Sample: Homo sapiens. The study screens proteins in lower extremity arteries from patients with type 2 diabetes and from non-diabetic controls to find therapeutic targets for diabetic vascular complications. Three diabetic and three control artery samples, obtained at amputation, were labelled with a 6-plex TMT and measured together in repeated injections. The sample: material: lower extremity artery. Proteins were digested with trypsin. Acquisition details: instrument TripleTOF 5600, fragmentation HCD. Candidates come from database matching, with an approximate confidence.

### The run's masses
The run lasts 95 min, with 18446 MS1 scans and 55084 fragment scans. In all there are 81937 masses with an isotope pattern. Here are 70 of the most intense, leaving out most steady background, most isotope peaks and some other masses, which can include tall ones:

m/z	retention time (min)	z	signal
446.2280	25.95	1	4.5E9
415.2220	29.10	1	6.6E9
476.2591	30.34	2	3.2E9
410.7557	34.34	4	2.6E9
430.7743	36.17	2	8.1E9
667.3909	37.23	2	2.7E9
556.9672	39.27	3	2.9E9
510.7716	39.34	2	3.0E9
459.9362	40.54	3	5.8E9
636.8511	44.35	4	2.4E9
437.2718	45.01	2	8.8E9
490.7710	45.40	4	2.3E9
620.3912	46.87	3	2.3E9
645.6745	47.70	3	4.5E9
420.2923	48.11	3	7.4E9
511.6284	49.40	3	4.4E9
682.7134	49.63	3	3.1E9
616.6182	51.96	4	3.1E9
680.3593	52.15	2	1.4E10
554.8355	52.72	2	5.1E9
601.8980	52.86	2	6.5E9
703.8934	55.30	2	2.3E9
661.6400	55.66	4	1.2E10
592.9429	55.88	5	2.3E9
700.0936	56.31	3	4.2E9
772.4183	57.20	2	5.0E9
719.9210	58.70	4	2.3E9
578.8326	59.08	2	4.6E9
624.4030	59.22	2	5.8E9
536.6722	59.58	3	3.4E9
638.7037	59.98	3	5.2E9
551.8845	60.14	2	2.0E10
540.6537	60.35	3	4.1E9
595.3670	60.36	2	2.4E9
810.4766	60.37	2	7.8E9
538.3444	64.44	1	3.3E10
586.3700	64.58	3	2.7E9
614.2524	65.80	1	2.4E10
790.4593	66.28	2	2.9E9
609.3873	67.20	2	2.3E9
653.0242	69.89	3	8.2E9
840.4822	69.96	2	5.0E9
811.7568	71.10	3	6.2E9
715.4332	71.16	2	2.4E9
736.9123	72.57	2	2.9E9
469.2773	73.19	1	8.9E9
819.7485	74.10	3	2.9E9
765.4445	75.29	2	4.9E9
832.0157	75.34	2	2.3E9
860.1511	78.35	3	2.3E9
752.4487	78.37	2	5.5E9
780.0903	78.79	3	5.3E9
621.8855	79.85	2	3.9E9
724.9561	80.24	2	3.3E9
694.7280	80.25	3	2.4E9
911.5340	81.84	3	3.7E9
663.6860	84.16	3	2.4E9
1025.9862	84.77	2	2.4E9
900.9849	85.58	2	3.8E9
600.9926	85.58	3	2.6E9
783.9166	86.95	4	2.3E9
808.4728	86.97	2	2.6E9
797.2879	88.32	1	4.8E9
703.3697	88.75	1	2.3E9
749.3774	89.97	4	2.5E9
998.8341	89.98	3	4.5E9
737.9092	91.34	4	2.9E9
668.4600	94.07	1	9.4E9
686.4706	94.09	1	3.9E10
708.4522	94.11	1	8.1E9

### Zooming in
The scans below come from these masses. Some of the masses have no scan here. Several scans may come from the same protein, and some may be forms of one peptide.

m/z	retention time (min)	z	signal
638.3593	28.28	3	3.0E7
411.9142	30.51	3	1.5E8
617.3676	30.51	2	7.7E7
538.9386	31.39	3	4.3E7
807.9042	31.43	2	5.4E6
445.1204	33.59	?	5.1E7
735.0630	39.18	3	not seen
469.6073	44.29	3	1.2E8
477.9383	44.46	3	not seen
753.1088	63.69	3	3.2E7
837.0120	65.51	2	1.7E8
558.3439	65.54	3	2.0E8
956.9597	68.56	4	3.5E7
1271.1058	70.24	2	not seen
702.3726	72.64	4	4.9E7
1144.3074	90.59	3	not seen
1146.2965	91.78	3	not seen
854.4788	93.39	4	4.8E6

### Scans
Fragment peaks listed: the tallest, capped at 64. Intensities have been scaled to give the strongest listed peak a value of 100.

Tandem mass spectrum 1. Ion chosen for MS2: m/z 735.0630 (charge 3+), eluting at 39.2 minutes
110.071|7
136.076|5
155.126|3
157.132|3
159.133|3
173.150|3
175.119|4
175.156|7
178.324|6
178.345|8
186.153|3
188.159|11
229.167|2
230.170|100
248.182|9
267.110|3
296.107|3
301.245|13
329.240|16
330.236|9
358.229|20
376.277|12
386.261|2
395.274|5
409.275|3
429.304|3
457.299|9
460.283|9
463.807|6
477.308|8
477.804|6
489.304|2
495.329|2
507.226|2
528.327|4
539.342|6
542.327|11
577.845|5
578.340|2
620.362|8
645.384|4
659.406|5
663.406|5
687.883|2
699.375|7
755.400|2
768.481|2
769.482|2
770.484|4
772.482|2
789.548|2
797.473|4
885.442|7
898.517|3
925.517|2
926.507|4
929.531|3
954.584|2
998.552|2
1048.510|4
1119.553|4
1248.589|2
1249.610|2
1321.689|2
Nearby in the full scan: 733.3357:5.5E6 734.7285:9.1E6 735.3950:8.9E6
Matches:
1. [+229.1629]-VMK[+229.1629]HEAYGEC[+57.0215]YK[+229.1629] at M+1 (high)
Protein: Collagen alpha-2(VI) chain (COL6A2, P12110)
Annotated peaks: y1 (376.277), y2 (539.342), y3 (699.375), y5 (885.442), y6 (1048.510), y7 (1119.553), y8 (1248.589), b1 (329.240), b2 (460.283), b3^2 (409.275), b4^2 (477.804), b5^2 (542.327), b6^2 (577.845), b8^2 (687.883), a1 (301.245), a3 (789.548), immonium H (110.071), immonium Y (136.076), cleaved tag (230.170)

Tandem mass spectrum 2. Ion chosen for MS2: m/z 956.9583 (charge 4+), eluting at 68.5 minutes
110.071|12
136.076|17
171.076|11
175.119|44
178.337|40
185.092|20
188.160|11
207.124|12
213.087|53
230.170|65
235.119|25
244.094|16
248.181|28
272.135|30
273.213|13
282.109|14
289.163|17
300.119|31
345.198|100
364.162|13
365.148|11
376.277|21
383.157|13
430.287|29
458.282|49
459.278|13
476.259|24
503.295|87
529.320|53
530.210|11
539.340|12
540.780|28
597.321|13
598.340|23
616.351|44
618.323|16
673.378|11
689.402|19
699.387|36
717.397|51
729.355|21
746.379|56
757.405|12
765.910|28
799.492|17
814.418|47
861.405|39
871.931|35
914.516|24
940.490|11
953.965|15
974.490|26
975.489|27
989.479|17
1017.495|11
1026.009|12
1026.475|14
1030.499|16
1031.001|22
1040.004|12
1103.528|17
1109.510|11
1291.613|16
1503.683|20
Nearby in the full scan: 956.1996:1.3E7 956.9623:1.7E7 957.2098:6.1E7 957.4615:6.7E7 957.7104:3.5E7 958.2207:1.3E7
Matches:
1. [+229.1629]-DIASTPHELYR[+0.9840]NDYATMLPDSTEIDQDTINR (fairly high)
2. [+229.1629]-DIASTPHELYRN[+0.9840]DYATMLPDSTEIDQDTINR (very low)
The fragments leave the site open.
Protein: Collagen alpha-2(VI) chain (COL6A2, P12110)
Annotated peaks under the best match: y1 (175.119), y2 (289.163), y4 (503.295), y5 (618.323), y6 (746.379), y7 (861.405), y8 (974.490), y9 (1103.528), y11 (1291.613), y13 (1503.683), b1 (345.198), b2 (458.282), b3 (529.320), b4 (616.351), b5 (717.397), b7^2 (476.259), b8^2 (540.780), b9^2 (597.321), b12^2 (814.418), b13^2 (871.931), y2-17 (272.135), y6-17 (729.355), b4-18 (598.340), b5-18 (699.387), b16-18^2 (1030.499), b16-17^2 (1031.001), a2 (430.287), a5 (689.402), int(PD-28) (185.092), int(PH-28) (207.124), int(PD) (213.087), int(PH) (235.119), int(DQ) (244.094), int(PDS-18) (282.109), int(PDS) (300.119), int(PHE) (364.162), int(PDSTE) (530.210), immonium H (110.071), immonium Y (136.076), cleaved tag (230.170), y8 13C (975.489)

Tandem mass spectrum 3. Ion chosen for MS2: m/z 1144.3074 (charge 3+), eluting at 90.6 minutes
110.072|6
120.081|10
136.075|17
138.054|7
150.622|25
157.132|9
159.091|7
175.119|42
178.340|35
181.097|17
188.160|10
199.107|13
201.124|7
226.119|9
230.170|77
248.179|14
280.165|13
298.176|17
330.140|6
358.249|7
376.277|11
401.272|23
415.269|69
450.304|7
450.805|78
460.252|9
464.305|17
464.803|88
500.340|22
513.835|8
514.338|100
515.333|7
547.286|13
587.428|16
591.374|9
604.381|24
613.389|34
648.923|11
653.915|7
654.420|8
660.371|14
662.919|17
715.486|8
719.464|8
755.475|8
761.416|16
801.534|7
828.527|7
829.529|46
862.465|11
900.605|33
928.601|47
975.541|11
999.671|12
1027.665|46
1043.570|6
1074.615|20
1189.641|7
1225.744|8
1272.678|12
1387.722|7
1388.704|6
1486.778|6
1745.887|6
Matches:
1. [+229.1629]-K[+229.1629]QNVVPTVLALGSDVDM[+15.9949]DVLTTLSLGDR (high)
Protein: Collagen alpha-2(VI) chain (COL6A2, P12110)
Annotated peaks: y1 (175.119), y4 (460.252), y5 (547.286), y6 (660.371), y7 (761.416), y8 (862.465), y9 (975.541), y10 (1074.615), y11 (1189.641), b1 (587.428), b2 (715.486), b2^2 (358.249), b3 (829.529), b3^2 (415.269), b4 (928.601), b4^2 (464.803), b5 (1027.665), b5^2 (514.338), b7^2 (613.389), b8^2 (662.919), b9^2 (719.464), y3-17 (330.140), y12-64 (1272.678), y14-64 (1486.778), b7-18^2 (604.381), b8-18^2 (653.915), a3 (801.534), a4 (900.605), a5 (999.671), int(PT-18) (181.097), int(PT) (199.107), int(TV) (201.124), int(VPT-18) (280.165), int(VPT) (298.176), cleaved tag (230.170), b8-18^2 13C (654.420)

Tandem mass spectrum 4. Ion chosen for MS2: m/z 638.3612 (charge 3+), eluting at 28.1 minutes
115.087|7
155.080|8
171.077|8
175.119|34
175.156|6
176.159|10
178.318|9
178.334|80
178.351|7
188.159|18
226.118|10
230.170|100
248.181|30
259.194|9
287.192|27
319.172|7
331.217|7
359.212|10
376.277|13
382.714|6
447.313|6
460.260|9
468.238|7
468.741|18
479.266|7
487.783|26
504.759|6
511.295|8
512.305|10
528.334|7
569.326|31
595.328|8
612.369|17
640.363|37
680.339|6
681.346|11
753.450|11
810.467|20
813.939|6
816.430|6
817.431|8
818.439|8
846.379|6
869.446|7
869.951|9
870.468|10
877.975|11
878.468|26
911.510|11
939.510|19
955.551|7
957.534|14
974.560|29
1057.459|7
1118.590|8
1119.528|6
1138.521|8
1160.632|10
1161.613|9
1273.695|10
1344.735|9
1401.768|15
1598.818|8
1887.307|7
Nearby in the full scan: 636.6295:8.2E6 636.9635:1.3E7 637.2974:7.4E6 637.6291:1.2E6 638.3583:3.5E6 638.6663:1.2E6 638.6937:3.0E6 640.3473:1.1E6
Matches:
1. [+229.1629]-GPQGALGEP[+15.9949]GK[+229.1629]QGSR (medium)
Protein: Collagen alpha-2(VI) chain (COL6A2, P12110), if the peptide is right
Annotated peaks: y1 (175.119), y3 (319.172), y7 (974.560), y7^2 (487.783), y9 (1160.632), y10 (1273.695), y11 (1344.735), y12 (1401.768), y14^2 (813.939), b1 (287.192), b3 (512.305), b4 (569.326), b5 (640.363), b6 (753.450), b7 (810.467), b8 (939.510), y7-17 (957.534), y7-17^2 (479.266), a1 (259.194), a5 (612.369), a8 (911.510), int(P[+15.9949]GK[+229.1629]) (528.334), cleaved tag (230.170)

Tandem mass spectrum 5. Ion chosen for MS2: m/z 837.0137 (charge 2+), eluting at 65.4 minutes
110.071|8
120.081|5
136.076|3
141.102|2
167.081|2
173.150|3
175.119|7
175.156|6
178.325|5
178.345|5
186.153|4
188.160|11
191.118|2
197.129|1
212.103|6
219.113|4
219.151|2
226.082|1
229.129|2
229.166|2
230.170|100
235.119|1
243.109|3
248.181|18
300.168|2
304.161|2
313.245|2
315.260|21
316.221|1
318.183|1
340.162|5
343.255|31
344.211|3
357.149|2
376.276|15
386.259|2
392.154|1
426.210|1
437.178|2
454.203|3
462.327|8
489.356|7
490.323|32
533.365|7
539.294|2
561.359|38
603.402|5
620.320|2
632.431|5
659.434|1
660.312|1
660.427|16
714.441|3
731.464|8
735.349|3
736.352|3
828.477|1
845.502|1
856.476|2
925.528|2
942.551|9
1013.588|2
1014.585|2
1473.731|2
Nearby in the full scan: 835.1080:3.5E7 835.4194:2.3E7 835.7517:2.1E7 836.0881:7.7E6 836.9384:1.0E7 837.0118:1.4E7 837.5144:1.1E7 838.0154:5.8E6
Matches:
1. [+229.1629]-LFAVAPNQNLK[+229.1629] (high)
Protein: Collagen alpha-2(VI) chain (COL6A2, P12110)
Annotated peaks: y1 (376.276), y2 (489.356), y3 (603.402), y5 (845.502), y7 (1013.588), b1 (343.255), b2 (490.323), b3 (561.359), b4 (660.427), b5 (731.464), b7 (942.551), y4-17 (714.441), y5-17 (828.477), b7-17 (925.528), a1 (315.260), a2 (462.327), a3 (533.365), a4 (632.431), int(FA-28) (191.118), int(PN) (212.103), int(FA) (219.113), int(NQ) (243.109), int(FAV) (318.183), int(PNQ) (340.162), int(NQN) (357.149), int(PNQN) (454.203), immonium F (120.081), cleaved tag (230.170), y7 13C (1014.585)

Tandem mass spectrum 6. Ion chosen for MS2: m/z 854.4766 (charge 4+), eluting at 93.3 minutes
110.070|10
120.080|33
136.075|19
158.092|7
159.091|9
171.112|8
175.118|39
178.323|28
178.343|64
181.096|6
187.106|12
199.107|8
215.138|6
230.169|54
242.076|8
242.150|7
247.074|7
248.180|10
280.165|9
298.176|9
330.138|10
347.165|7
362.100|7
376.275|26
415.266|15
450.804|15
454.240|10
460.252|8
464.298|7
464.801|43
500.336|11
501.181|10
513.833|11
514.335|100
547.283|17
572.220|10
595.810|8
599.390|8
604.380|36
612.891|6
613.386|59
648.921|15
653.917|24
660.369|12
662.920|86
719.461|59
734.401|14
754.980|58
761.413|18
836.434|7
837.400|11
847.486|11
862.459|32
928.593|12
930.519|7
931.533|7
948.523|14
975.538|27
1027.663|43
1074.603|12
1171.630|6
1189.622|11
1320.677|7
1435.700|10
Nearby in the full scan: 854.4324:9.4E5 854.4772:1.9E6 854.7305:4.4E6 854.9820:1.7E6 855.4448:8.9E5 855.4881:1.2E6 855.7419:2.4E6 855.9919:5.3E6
Against scan 3, this peptide measures about 16.02 Da lighter. Recurring here: scan 3's y1, y4, y5, y6, y7, y8, y9 and y10.
Matches:
1. [+229.1629]-K[+229.1629]QNVVPTVLALGSDVDMDVLTTLSLGDR (high)
Protein: Collagen alpha-2(VI) chain (COL6A2, P12110)
Annotated peaks: y1 (175.118), y3 (347.165), y4 (460.252), y5 (547.283), y6 (660.369), y7 (761.413), y8 (862.459), y9 (975.538), y10 (1074.603), y12 (1320.677), y13 (1435.700), b3^2 (415.266), b4 (928.593), b4^2 (464.801), b5 (1027.663), b5^2 (514.335), b7^2 (613.386), b8^2 (662.920), b9^2 (719.461), b10^2 (754.980), y1-17 (158.092), y3-17 (330.138), y11-18 (1171.630), b7-18^2 (604.380), b8-18^2 (653.917), int(LG) (171.112), int(PT-18) (181.096), int(PT) (199.107), int(LT) (215.138), int(ALG) (242.150), int(DM) (247.074), int(VPT-18) (280.165), int(VPT) (298.176), int(DMD) (362.100), cleaved tag (230.169)

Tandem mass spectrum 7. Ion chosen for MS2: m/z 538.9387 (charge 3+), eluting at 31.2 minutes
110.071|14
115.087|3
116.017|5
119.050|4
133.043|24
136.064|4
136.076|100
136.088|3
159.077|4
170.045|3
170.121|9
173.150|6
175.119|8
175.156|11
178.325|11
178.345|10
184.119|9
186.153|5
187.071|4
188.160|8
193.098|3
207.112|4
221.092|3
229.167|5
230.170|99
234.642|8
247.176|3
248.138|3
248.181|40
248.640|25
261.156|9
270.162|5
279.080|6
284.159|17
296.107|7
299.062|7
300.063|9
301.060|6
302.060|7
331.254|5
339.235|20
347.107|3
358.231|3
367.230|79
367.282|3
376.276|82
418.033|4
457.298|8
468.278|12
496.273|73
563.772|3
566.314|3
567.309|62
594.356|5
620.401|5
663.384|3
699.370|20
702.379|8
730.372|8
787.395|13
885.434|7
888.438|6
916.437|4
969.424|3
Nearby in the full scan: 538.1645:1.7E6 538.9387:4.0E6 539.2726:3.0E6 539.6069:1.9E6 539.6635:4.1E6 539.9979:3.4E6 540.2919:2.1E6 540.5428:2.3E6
Matches:
1. [+229.1629]-HEAYGEC[+57.0215]YK[+229.1629] (high)
Protein: Collagen alpha-2(VI) chain (COL6A2, P12110)
Annotated peaks: y1 (376.276), y3 (699.370), y5 (885.434), b1 (367.230), b1^2 (184.119), b2 (496.273), b2^2 (248.640), b3 (567.309), b3^2 (284.159), b4 (730.372), b5 (787.395), b6 (916.437), a1 (339.235), a2 (468.278), a4 (702.379), a6 (888.438), int(GE-28) (159.077), int(GE) (187.071), int(YG-28) (193.098), int(YG) (221.092), immonium H (110.071), immonium C(cam) (133.043), immonium Y (136.076), cleaved tag (230.170)

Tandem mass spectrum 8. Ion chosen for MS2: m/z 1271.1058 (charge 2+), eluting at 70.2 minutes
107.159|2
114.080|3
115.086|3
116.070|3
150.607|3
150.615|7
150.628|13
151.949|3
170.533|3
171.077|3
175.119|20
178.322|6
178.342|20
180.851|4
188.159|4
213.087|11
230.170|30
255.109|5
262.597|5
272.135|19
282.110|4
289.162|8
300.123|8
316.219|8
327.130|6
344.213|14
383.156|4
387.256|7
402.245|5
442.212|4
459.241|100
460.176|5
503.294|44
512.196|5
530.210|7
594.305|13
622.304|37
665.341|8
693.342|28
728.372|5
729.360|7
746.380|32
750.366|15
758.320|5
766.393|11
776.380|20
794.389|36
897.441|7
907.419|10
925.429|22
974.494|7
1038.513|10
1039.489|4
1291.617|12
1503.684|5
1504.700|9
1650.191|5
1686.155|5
Against scan 2, this peptide measures about 1283.61 Da lighter. Shared peaks include that scan's y1, y2, y4, y6, y8, y11 and y13.
Matches:
1. [+229.1629]-NDYATMLPDSTEIDQDTINR (high)
Protein: Collagen alpha-2(VI) chain (COL6A2, P12110)
Annotated peaks: y1 (175.119), y2 (289.162), y3 (402.245), y4 (503.294), y6 (746.380), y8 (974.494), y11 (1291.617), y13 (1503.684), b1 (344.213), b2 (459.241), b3 (622.304), b4 (693.342), b5 (794.389), b6 (925.429), b7 (1038.513), y2-17 (272.135), y6-18 (728.372), y6-17 (729.360), b2-17 (442.212), b5-18 (776.380), b6-18 (907.419), a1 (316.219), a3 (594.305), a5 (766.393), int(PD) (213.087), int(PDSTE) (530.210), cleaved tag (230.170), y13 13C (1504.700)

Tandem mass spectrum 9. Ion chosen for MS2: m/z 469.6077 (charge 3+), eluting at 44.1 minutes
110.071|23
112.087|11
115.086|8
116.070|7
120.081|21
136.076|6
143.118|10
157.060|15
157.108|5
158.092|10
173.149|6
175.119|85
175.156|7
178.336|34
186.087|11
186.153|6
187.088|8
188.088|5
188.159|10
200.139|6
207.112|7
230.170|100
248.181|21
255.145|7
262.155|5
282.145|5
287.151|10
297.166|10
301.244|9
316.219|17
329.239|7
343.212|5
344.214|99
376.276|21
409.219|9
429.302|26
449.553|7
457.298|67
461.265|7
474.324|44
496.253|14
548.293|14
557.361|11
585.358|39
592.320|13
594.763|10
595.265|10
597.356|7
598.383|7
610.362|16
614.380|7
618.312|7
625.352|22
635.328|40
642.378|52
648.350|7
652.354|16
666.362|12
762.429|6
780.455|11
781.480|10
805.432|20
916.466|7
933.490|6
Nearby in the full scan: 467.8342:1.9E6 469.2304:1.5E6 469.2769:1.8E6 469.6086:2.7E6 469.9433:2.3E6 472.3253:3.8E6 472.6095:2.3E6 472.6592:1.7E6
Matches:
1. [+229.1629]-NLQGISSFRR (high)
Protein: Collagen alpha-2(VI) chain (COL6A2, P12110)
Annotated peaks: y1 (175.119), y5 (652.354), b1 (344.214), b2 (457.298), b3 (585.358), b4 (642.378), y1-18 (157.108), y1-17 (158.092), y3-17 (461.265), y4-17 (548.293), y5-17 (635.328), y7-17 (805.432), y8-17 (933.490), b4-17 (625.352), a1 (316.219), a2 (429.302), a3 (557.361), a4 (614.380), int(QG) (186.087), immonium R-17 (112.087), immonium F (120.081), cleaved tag (230.170)

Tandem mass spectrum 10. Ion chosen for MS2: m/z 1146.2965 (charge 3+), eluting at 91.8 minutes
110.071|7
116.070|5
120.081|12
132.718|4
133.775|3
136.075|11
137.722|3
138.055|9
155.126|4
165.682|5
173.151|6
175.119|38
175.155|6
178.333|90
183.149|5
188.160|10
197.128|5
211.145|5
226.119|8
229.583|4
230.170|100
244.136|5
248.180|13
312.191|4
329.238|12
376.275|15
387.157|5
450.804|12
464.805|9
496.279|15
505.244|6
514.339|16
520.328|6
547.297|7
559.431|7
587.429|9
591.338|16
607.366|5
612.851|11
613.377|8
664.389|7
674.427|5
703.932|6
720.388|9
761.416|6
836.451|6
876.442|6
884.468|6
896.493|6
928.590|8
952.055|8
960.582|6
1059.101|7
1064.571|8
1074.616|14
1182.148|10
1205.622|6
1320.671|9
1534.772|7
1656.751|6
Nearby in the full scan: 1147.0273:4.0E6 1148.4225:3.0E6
Matches:
1. [+229.1629]-K[+229.1629]QNVVPTVLALGSDVDMDVLTTLSLGDR + a sodium ion in place of a proton (+21.982 Da) (site open) (low)
Protein: Collagen alpha-2(VI) chain (COL6A2, P12110), if the peptide is right
Annotated peaks: y1 (175.119), y7 (761.416), y10 (1074.616), y12 (1320.671), y14 (1534.772), y23^2 (1205.622), b1 (587.429), b4 (928.590), b4^2 (464.805), b5^2 (514.339), b7^2 (613.377), b14^2 (952.055), b16^2 (1059.101), b18^2 (1182.148), a1 (559.431), cleaved tag (230.170)

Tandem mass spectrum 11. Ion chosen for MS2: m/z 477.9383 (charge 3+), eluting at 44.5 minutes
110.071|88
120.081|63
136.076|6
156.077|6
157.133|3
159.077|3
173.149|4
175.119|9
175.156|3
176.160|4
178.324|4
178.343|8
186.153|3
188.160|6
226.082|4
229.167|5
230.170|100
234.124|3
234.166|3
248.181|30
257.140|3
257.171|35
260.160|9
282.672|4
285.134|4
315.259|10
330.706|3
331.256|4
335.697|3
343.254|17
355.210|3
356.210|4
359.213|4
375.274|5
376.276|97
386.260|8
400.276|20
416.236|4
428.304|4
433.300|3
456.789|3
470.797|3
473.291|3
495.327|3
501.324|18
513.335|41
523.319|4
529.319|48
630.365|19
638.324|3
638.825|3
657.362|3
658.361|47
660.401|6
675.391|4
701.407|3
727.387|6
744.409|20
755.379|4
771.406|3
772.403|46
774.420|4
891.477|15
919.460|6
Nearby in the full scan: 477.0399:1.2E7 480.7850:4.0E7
Matches:
1. [+229.1629]-LGEQ[+0.9840]NFHK[+229.1629] (medium)
2. [+229.1629]-LGEQN[+0.9840]FHK[+229.1629] (very low)
The fragments leave the site open.
Protein: Collagen alpha-2(VI) chain (COL6A2, P12110)
Annotated peaks under the best match: y1 (376.276), y2 (513.335), y2^2 (257.171), y3 (660.401), y3^2 (330.706), b1 (343.254), b2 (400.276), b3 (529.319), b4 (658.361), b5 (772.403), y2-18 (495.327), b5-17 (755.379), a1 (315.259), a3 (501.324), a4 (630.365), a5 (744.409), int(FH-28) (257.140), int(FH) (285.134), immonium H (110.071), immonium F (120.081), cleaved tag (230.170)

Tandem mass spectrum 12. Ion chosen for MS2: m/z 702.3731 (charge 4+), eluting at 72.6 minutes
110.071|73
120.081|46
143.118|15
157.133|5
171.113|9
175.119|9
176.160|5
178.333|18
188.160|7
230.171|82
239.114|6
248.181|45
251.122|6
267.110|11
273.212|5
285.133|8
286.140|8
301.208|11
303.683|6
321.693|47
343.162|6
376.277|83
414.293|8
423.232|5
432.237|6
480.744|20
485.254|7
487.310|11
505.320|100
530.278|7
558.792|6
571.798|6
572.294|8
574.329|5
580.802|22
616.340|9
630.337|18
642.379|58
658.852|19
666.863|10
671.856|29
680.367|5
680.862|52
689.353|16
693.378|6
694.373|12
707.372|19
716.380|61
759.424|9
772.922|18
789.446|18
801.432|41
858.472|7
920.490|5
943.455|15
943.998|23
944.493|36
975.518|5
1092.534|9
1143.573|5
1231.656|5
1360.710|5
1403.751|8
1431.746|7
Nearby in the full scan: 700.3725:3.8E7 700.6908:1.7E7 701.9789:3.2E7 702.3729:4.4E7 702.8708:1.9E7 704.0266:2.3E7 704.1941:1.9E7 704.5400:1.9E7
Matches:
1. [+229.1629]-ALC[+57.0215]DRDVTVTAIGIGDMFHEK[+229.1629] (high)
Protein: Collagen alpha-2(VI) chain (COL6A2, P12110)
Annotated peaks: y1 (376.277), y2 (505.320), y3 (642.379), y3^2 (321.693), y4 (789.446), y5 (920.490), y7 (1092.534), y15^3 (616.340), b1 (301.208), b2 (414.293), b3 (574.329), b4 (689.353), b5^2 (423.232), b6^2 (480.744), b7^2 (530.278), b8^2 (580.802), b9^2 (630.337), b10 (1360.710), b10^2 (680.862), b11 (1431.746), b11^2 (716.380), b12^2 (772.922), b13^2 (801.432), b16^2 (943.998), y2-18 (487.310), b6-17 (943.455), b8-17 (1143.573), b8-18^2 (571.798), b8-17^2 (572.294), b10-18^2 (671.856), b11-18^2 (707.372), a1 (273.212), a11 (1403.751), int(IG-28) (143.118), int(IG) (171.113), int(HE-28) (239.114), int(HE) (267.110), int(FH) (285.133), int(IGD) (286.140), int(GIGD) (343.162), immonium H (110.071), immonium F (120.081), cleaved tag (230.171), b16^2 13C (944.493)

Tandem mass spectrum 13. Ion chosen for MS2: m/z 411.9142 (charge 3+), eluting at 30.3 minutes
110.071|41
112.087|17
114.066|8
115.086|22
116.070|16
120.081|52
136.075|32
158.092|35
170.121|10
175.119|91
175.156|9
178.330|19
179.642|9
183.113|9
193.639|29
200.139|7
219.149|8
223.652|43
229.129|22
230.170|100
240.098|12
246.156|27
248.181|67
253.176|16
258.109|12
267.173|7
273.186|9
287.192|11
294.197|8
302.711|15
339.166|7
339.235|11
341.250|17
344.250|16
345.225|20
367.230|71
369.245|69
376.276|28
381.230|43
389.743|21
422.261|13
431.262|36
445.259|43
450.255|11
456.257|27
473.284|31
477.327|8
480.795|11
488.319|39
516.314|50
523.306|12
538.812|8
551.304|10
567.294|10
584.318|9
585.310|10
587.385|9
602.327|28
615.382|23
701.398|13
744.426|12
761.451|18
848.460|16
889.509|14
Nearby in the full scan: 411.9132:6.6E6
Matches:
1. [+229.1629]-RFVEQVAR (high)
Protein: Collagen alpha-2(VI) chain (COL6A2, P12110)
Annotated peaks: y1 (175.119), y2 (246.156), y3 (345.225), y4 (473.284), y5 (602.327), y6 (701.398), y7 (848.460), b1^2 (193.639), b2^2 (267.173), b4 (761.451), b4^2 (381.230), b5 (889.509), b5^2 (445.259), y1-17 (158.092), y2-17 (229.129), y4-17 (456.257), y5-18 (584.318), b2-17 (516.314), b3-17 (615.382), b4-17 (744.426), int(EQ-18) (240.098), int(EQ) (258.109), immonium R-17 (112.087), immonium F (120.081), cleaved tag (230.170)

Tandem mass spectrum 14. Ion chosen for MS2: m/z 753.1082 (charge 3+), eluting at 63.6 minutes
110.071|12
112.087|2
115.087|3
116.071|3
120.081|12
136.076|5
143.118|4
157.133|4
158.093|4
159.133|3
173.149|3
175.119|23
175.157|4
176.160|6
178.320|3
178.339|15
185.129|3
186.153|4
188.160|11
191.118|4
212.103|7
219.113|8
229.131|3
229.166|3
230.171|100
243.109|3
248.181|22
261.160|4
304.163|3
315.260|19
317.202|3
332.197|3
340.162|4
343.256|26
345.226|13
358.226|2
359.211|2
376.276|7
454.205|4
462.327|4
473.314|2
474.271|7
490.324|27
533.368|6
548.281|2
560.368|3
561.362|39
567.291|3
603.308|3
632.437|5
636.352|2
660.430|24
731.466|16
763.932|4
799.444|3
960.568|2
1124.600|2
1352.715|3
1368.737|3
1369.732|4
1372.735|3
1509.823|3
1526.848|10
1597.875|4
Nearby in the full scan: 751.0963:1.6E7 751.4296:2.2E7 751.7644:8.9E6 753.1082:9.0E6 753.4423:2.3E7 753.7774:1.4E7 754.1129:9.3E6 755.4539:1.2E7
Compared with scan 5, the neutral mass is about 584.29 Da heavier. Shared peaks include scan 5's b1, b2, b3, b4 and b5. Shifted by that mass: scan 5's y1 to 960.568 (y6 here), y7 to 1597.875 (y12 here).
Matches:
1. [+229.1629]-LFAVAPNQNLK[+229.1629]EQ[+0.9840]GLR (high)
Protein: Collagen alpha-2(VI) chain (COL6A2, P12110)
Annotated peaks: y1 (175.119), y3 (345.226), y4 (474.271), y5 (603.308), y6 (960.568), y11 (1526.848), y11^2 (763.932), y12 (1597.875), y12^2 (799.444), b1 (343.256), b2 (490.324), b3 (561.362), b4 (660.430), b5 (731.466), y1-17 (158.093), y11-17 (1509.823), a1 (315.260), a2 (462.327), a3 (533.368), a4 (632.437), int(FA-28) (191.118), int(PN) (212.103), int(FA) (219.113), int(NQ) (243.109), int(PNQ) (340.162), int(PNQN) (454.205), int(PNQNL) (567.291), immonium R-17 (112.087), immonium F (120.081), cleaved tag (230.171)

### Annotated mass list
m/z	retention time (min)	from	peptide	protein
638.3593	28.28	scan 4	[+229.1629]-GPQGALGEP[+15.9949]GK[+229.1629]QGSR (uncertain)	COL6A2, if the peptide is right
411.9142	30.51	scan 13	[+229.1629]-RFVEQVAR	COL6A2
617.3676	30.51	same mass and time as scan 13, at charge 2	[+229.1629]-RFVEQVAR	COL6A2
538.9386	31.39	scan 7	[+229.1629]-HEAYGEC[+57.0215]YK[+229.1629]	COL6A2
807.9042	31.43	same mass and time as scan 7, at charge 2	[+229.1629]-HEAYGEC[+57.0215]YK[+229.1629]	COL6A2
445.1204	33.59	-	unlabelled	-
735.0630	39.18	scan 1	[+229.1629]-VMK[+229.1629]HEAYGEC[+57.0215]YK[+229.1629] at M+1	COL6A2
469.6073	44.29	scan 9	[+229.1629]-NLQGISSFRR	COL6A2
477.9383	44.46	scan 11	[+229.1629]-LGEQ[+0.9840]NFHK[+229.1629] (site uncertain)	COL6A2
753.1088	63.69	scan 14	[+229.1629]-LFAVAPNQNLK[+229.1629]EQ[+0.9840]GLR	COL6A2
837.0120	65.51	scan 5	[+229.1629]-LFAVAPNQNLK[+229.1629]	COL6A2
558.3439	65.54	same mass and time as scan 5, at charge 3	[+229.1629]-LFAVAPNQNLK[+229.1629]	COL6A2
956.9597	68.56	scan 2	[+229.1629]-DIASTPHELYR[+0.9840]NDYATMLPDSTEIDQDTINR (site uncertain)	COL6A2
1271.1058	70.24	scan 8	[+229.1629]-NDYATMLPDSTEIDQDTINR	COL6A2
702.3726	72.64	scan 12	[+229.1629]-ALC[+57.0215]DRDVTVTAIGIGDMFHEK[+229.1629]	COL6A2
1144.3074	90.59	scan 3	[+229.1629]-K[+229.1629]QNVVPTVLALGSDVDM[+15.9949]DVLTTLSLGDR	COL6A2
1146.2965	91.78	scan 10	[+229.1629]-K[+229.1629]QNVVPTVLALGSDVDMDVLTTLSLGDR with a sodium ion in place of a proton (+21.982 Da); the site is not settled (only a guess)	COL6A2, if the peptide is right
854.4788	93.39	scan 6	[+229.1629]-K[+229.1629]QNVVPTVLALGSDVDMDVLTTLSLGDR	COL6A2

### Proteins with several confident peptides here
- Scans 1, 2, 3, 5, 6, 7, 8, 9, 11, 12, 13 and 14: 11 peptides of Collagen alpha-2(VI) chain (COL6A2, P12110). These scans cover residues 121-130, 187-233, 237-248, 746-766, 844-851, 854-861 and 966-993 of its 1019 residues. Scans 4 and 10 may belong here too.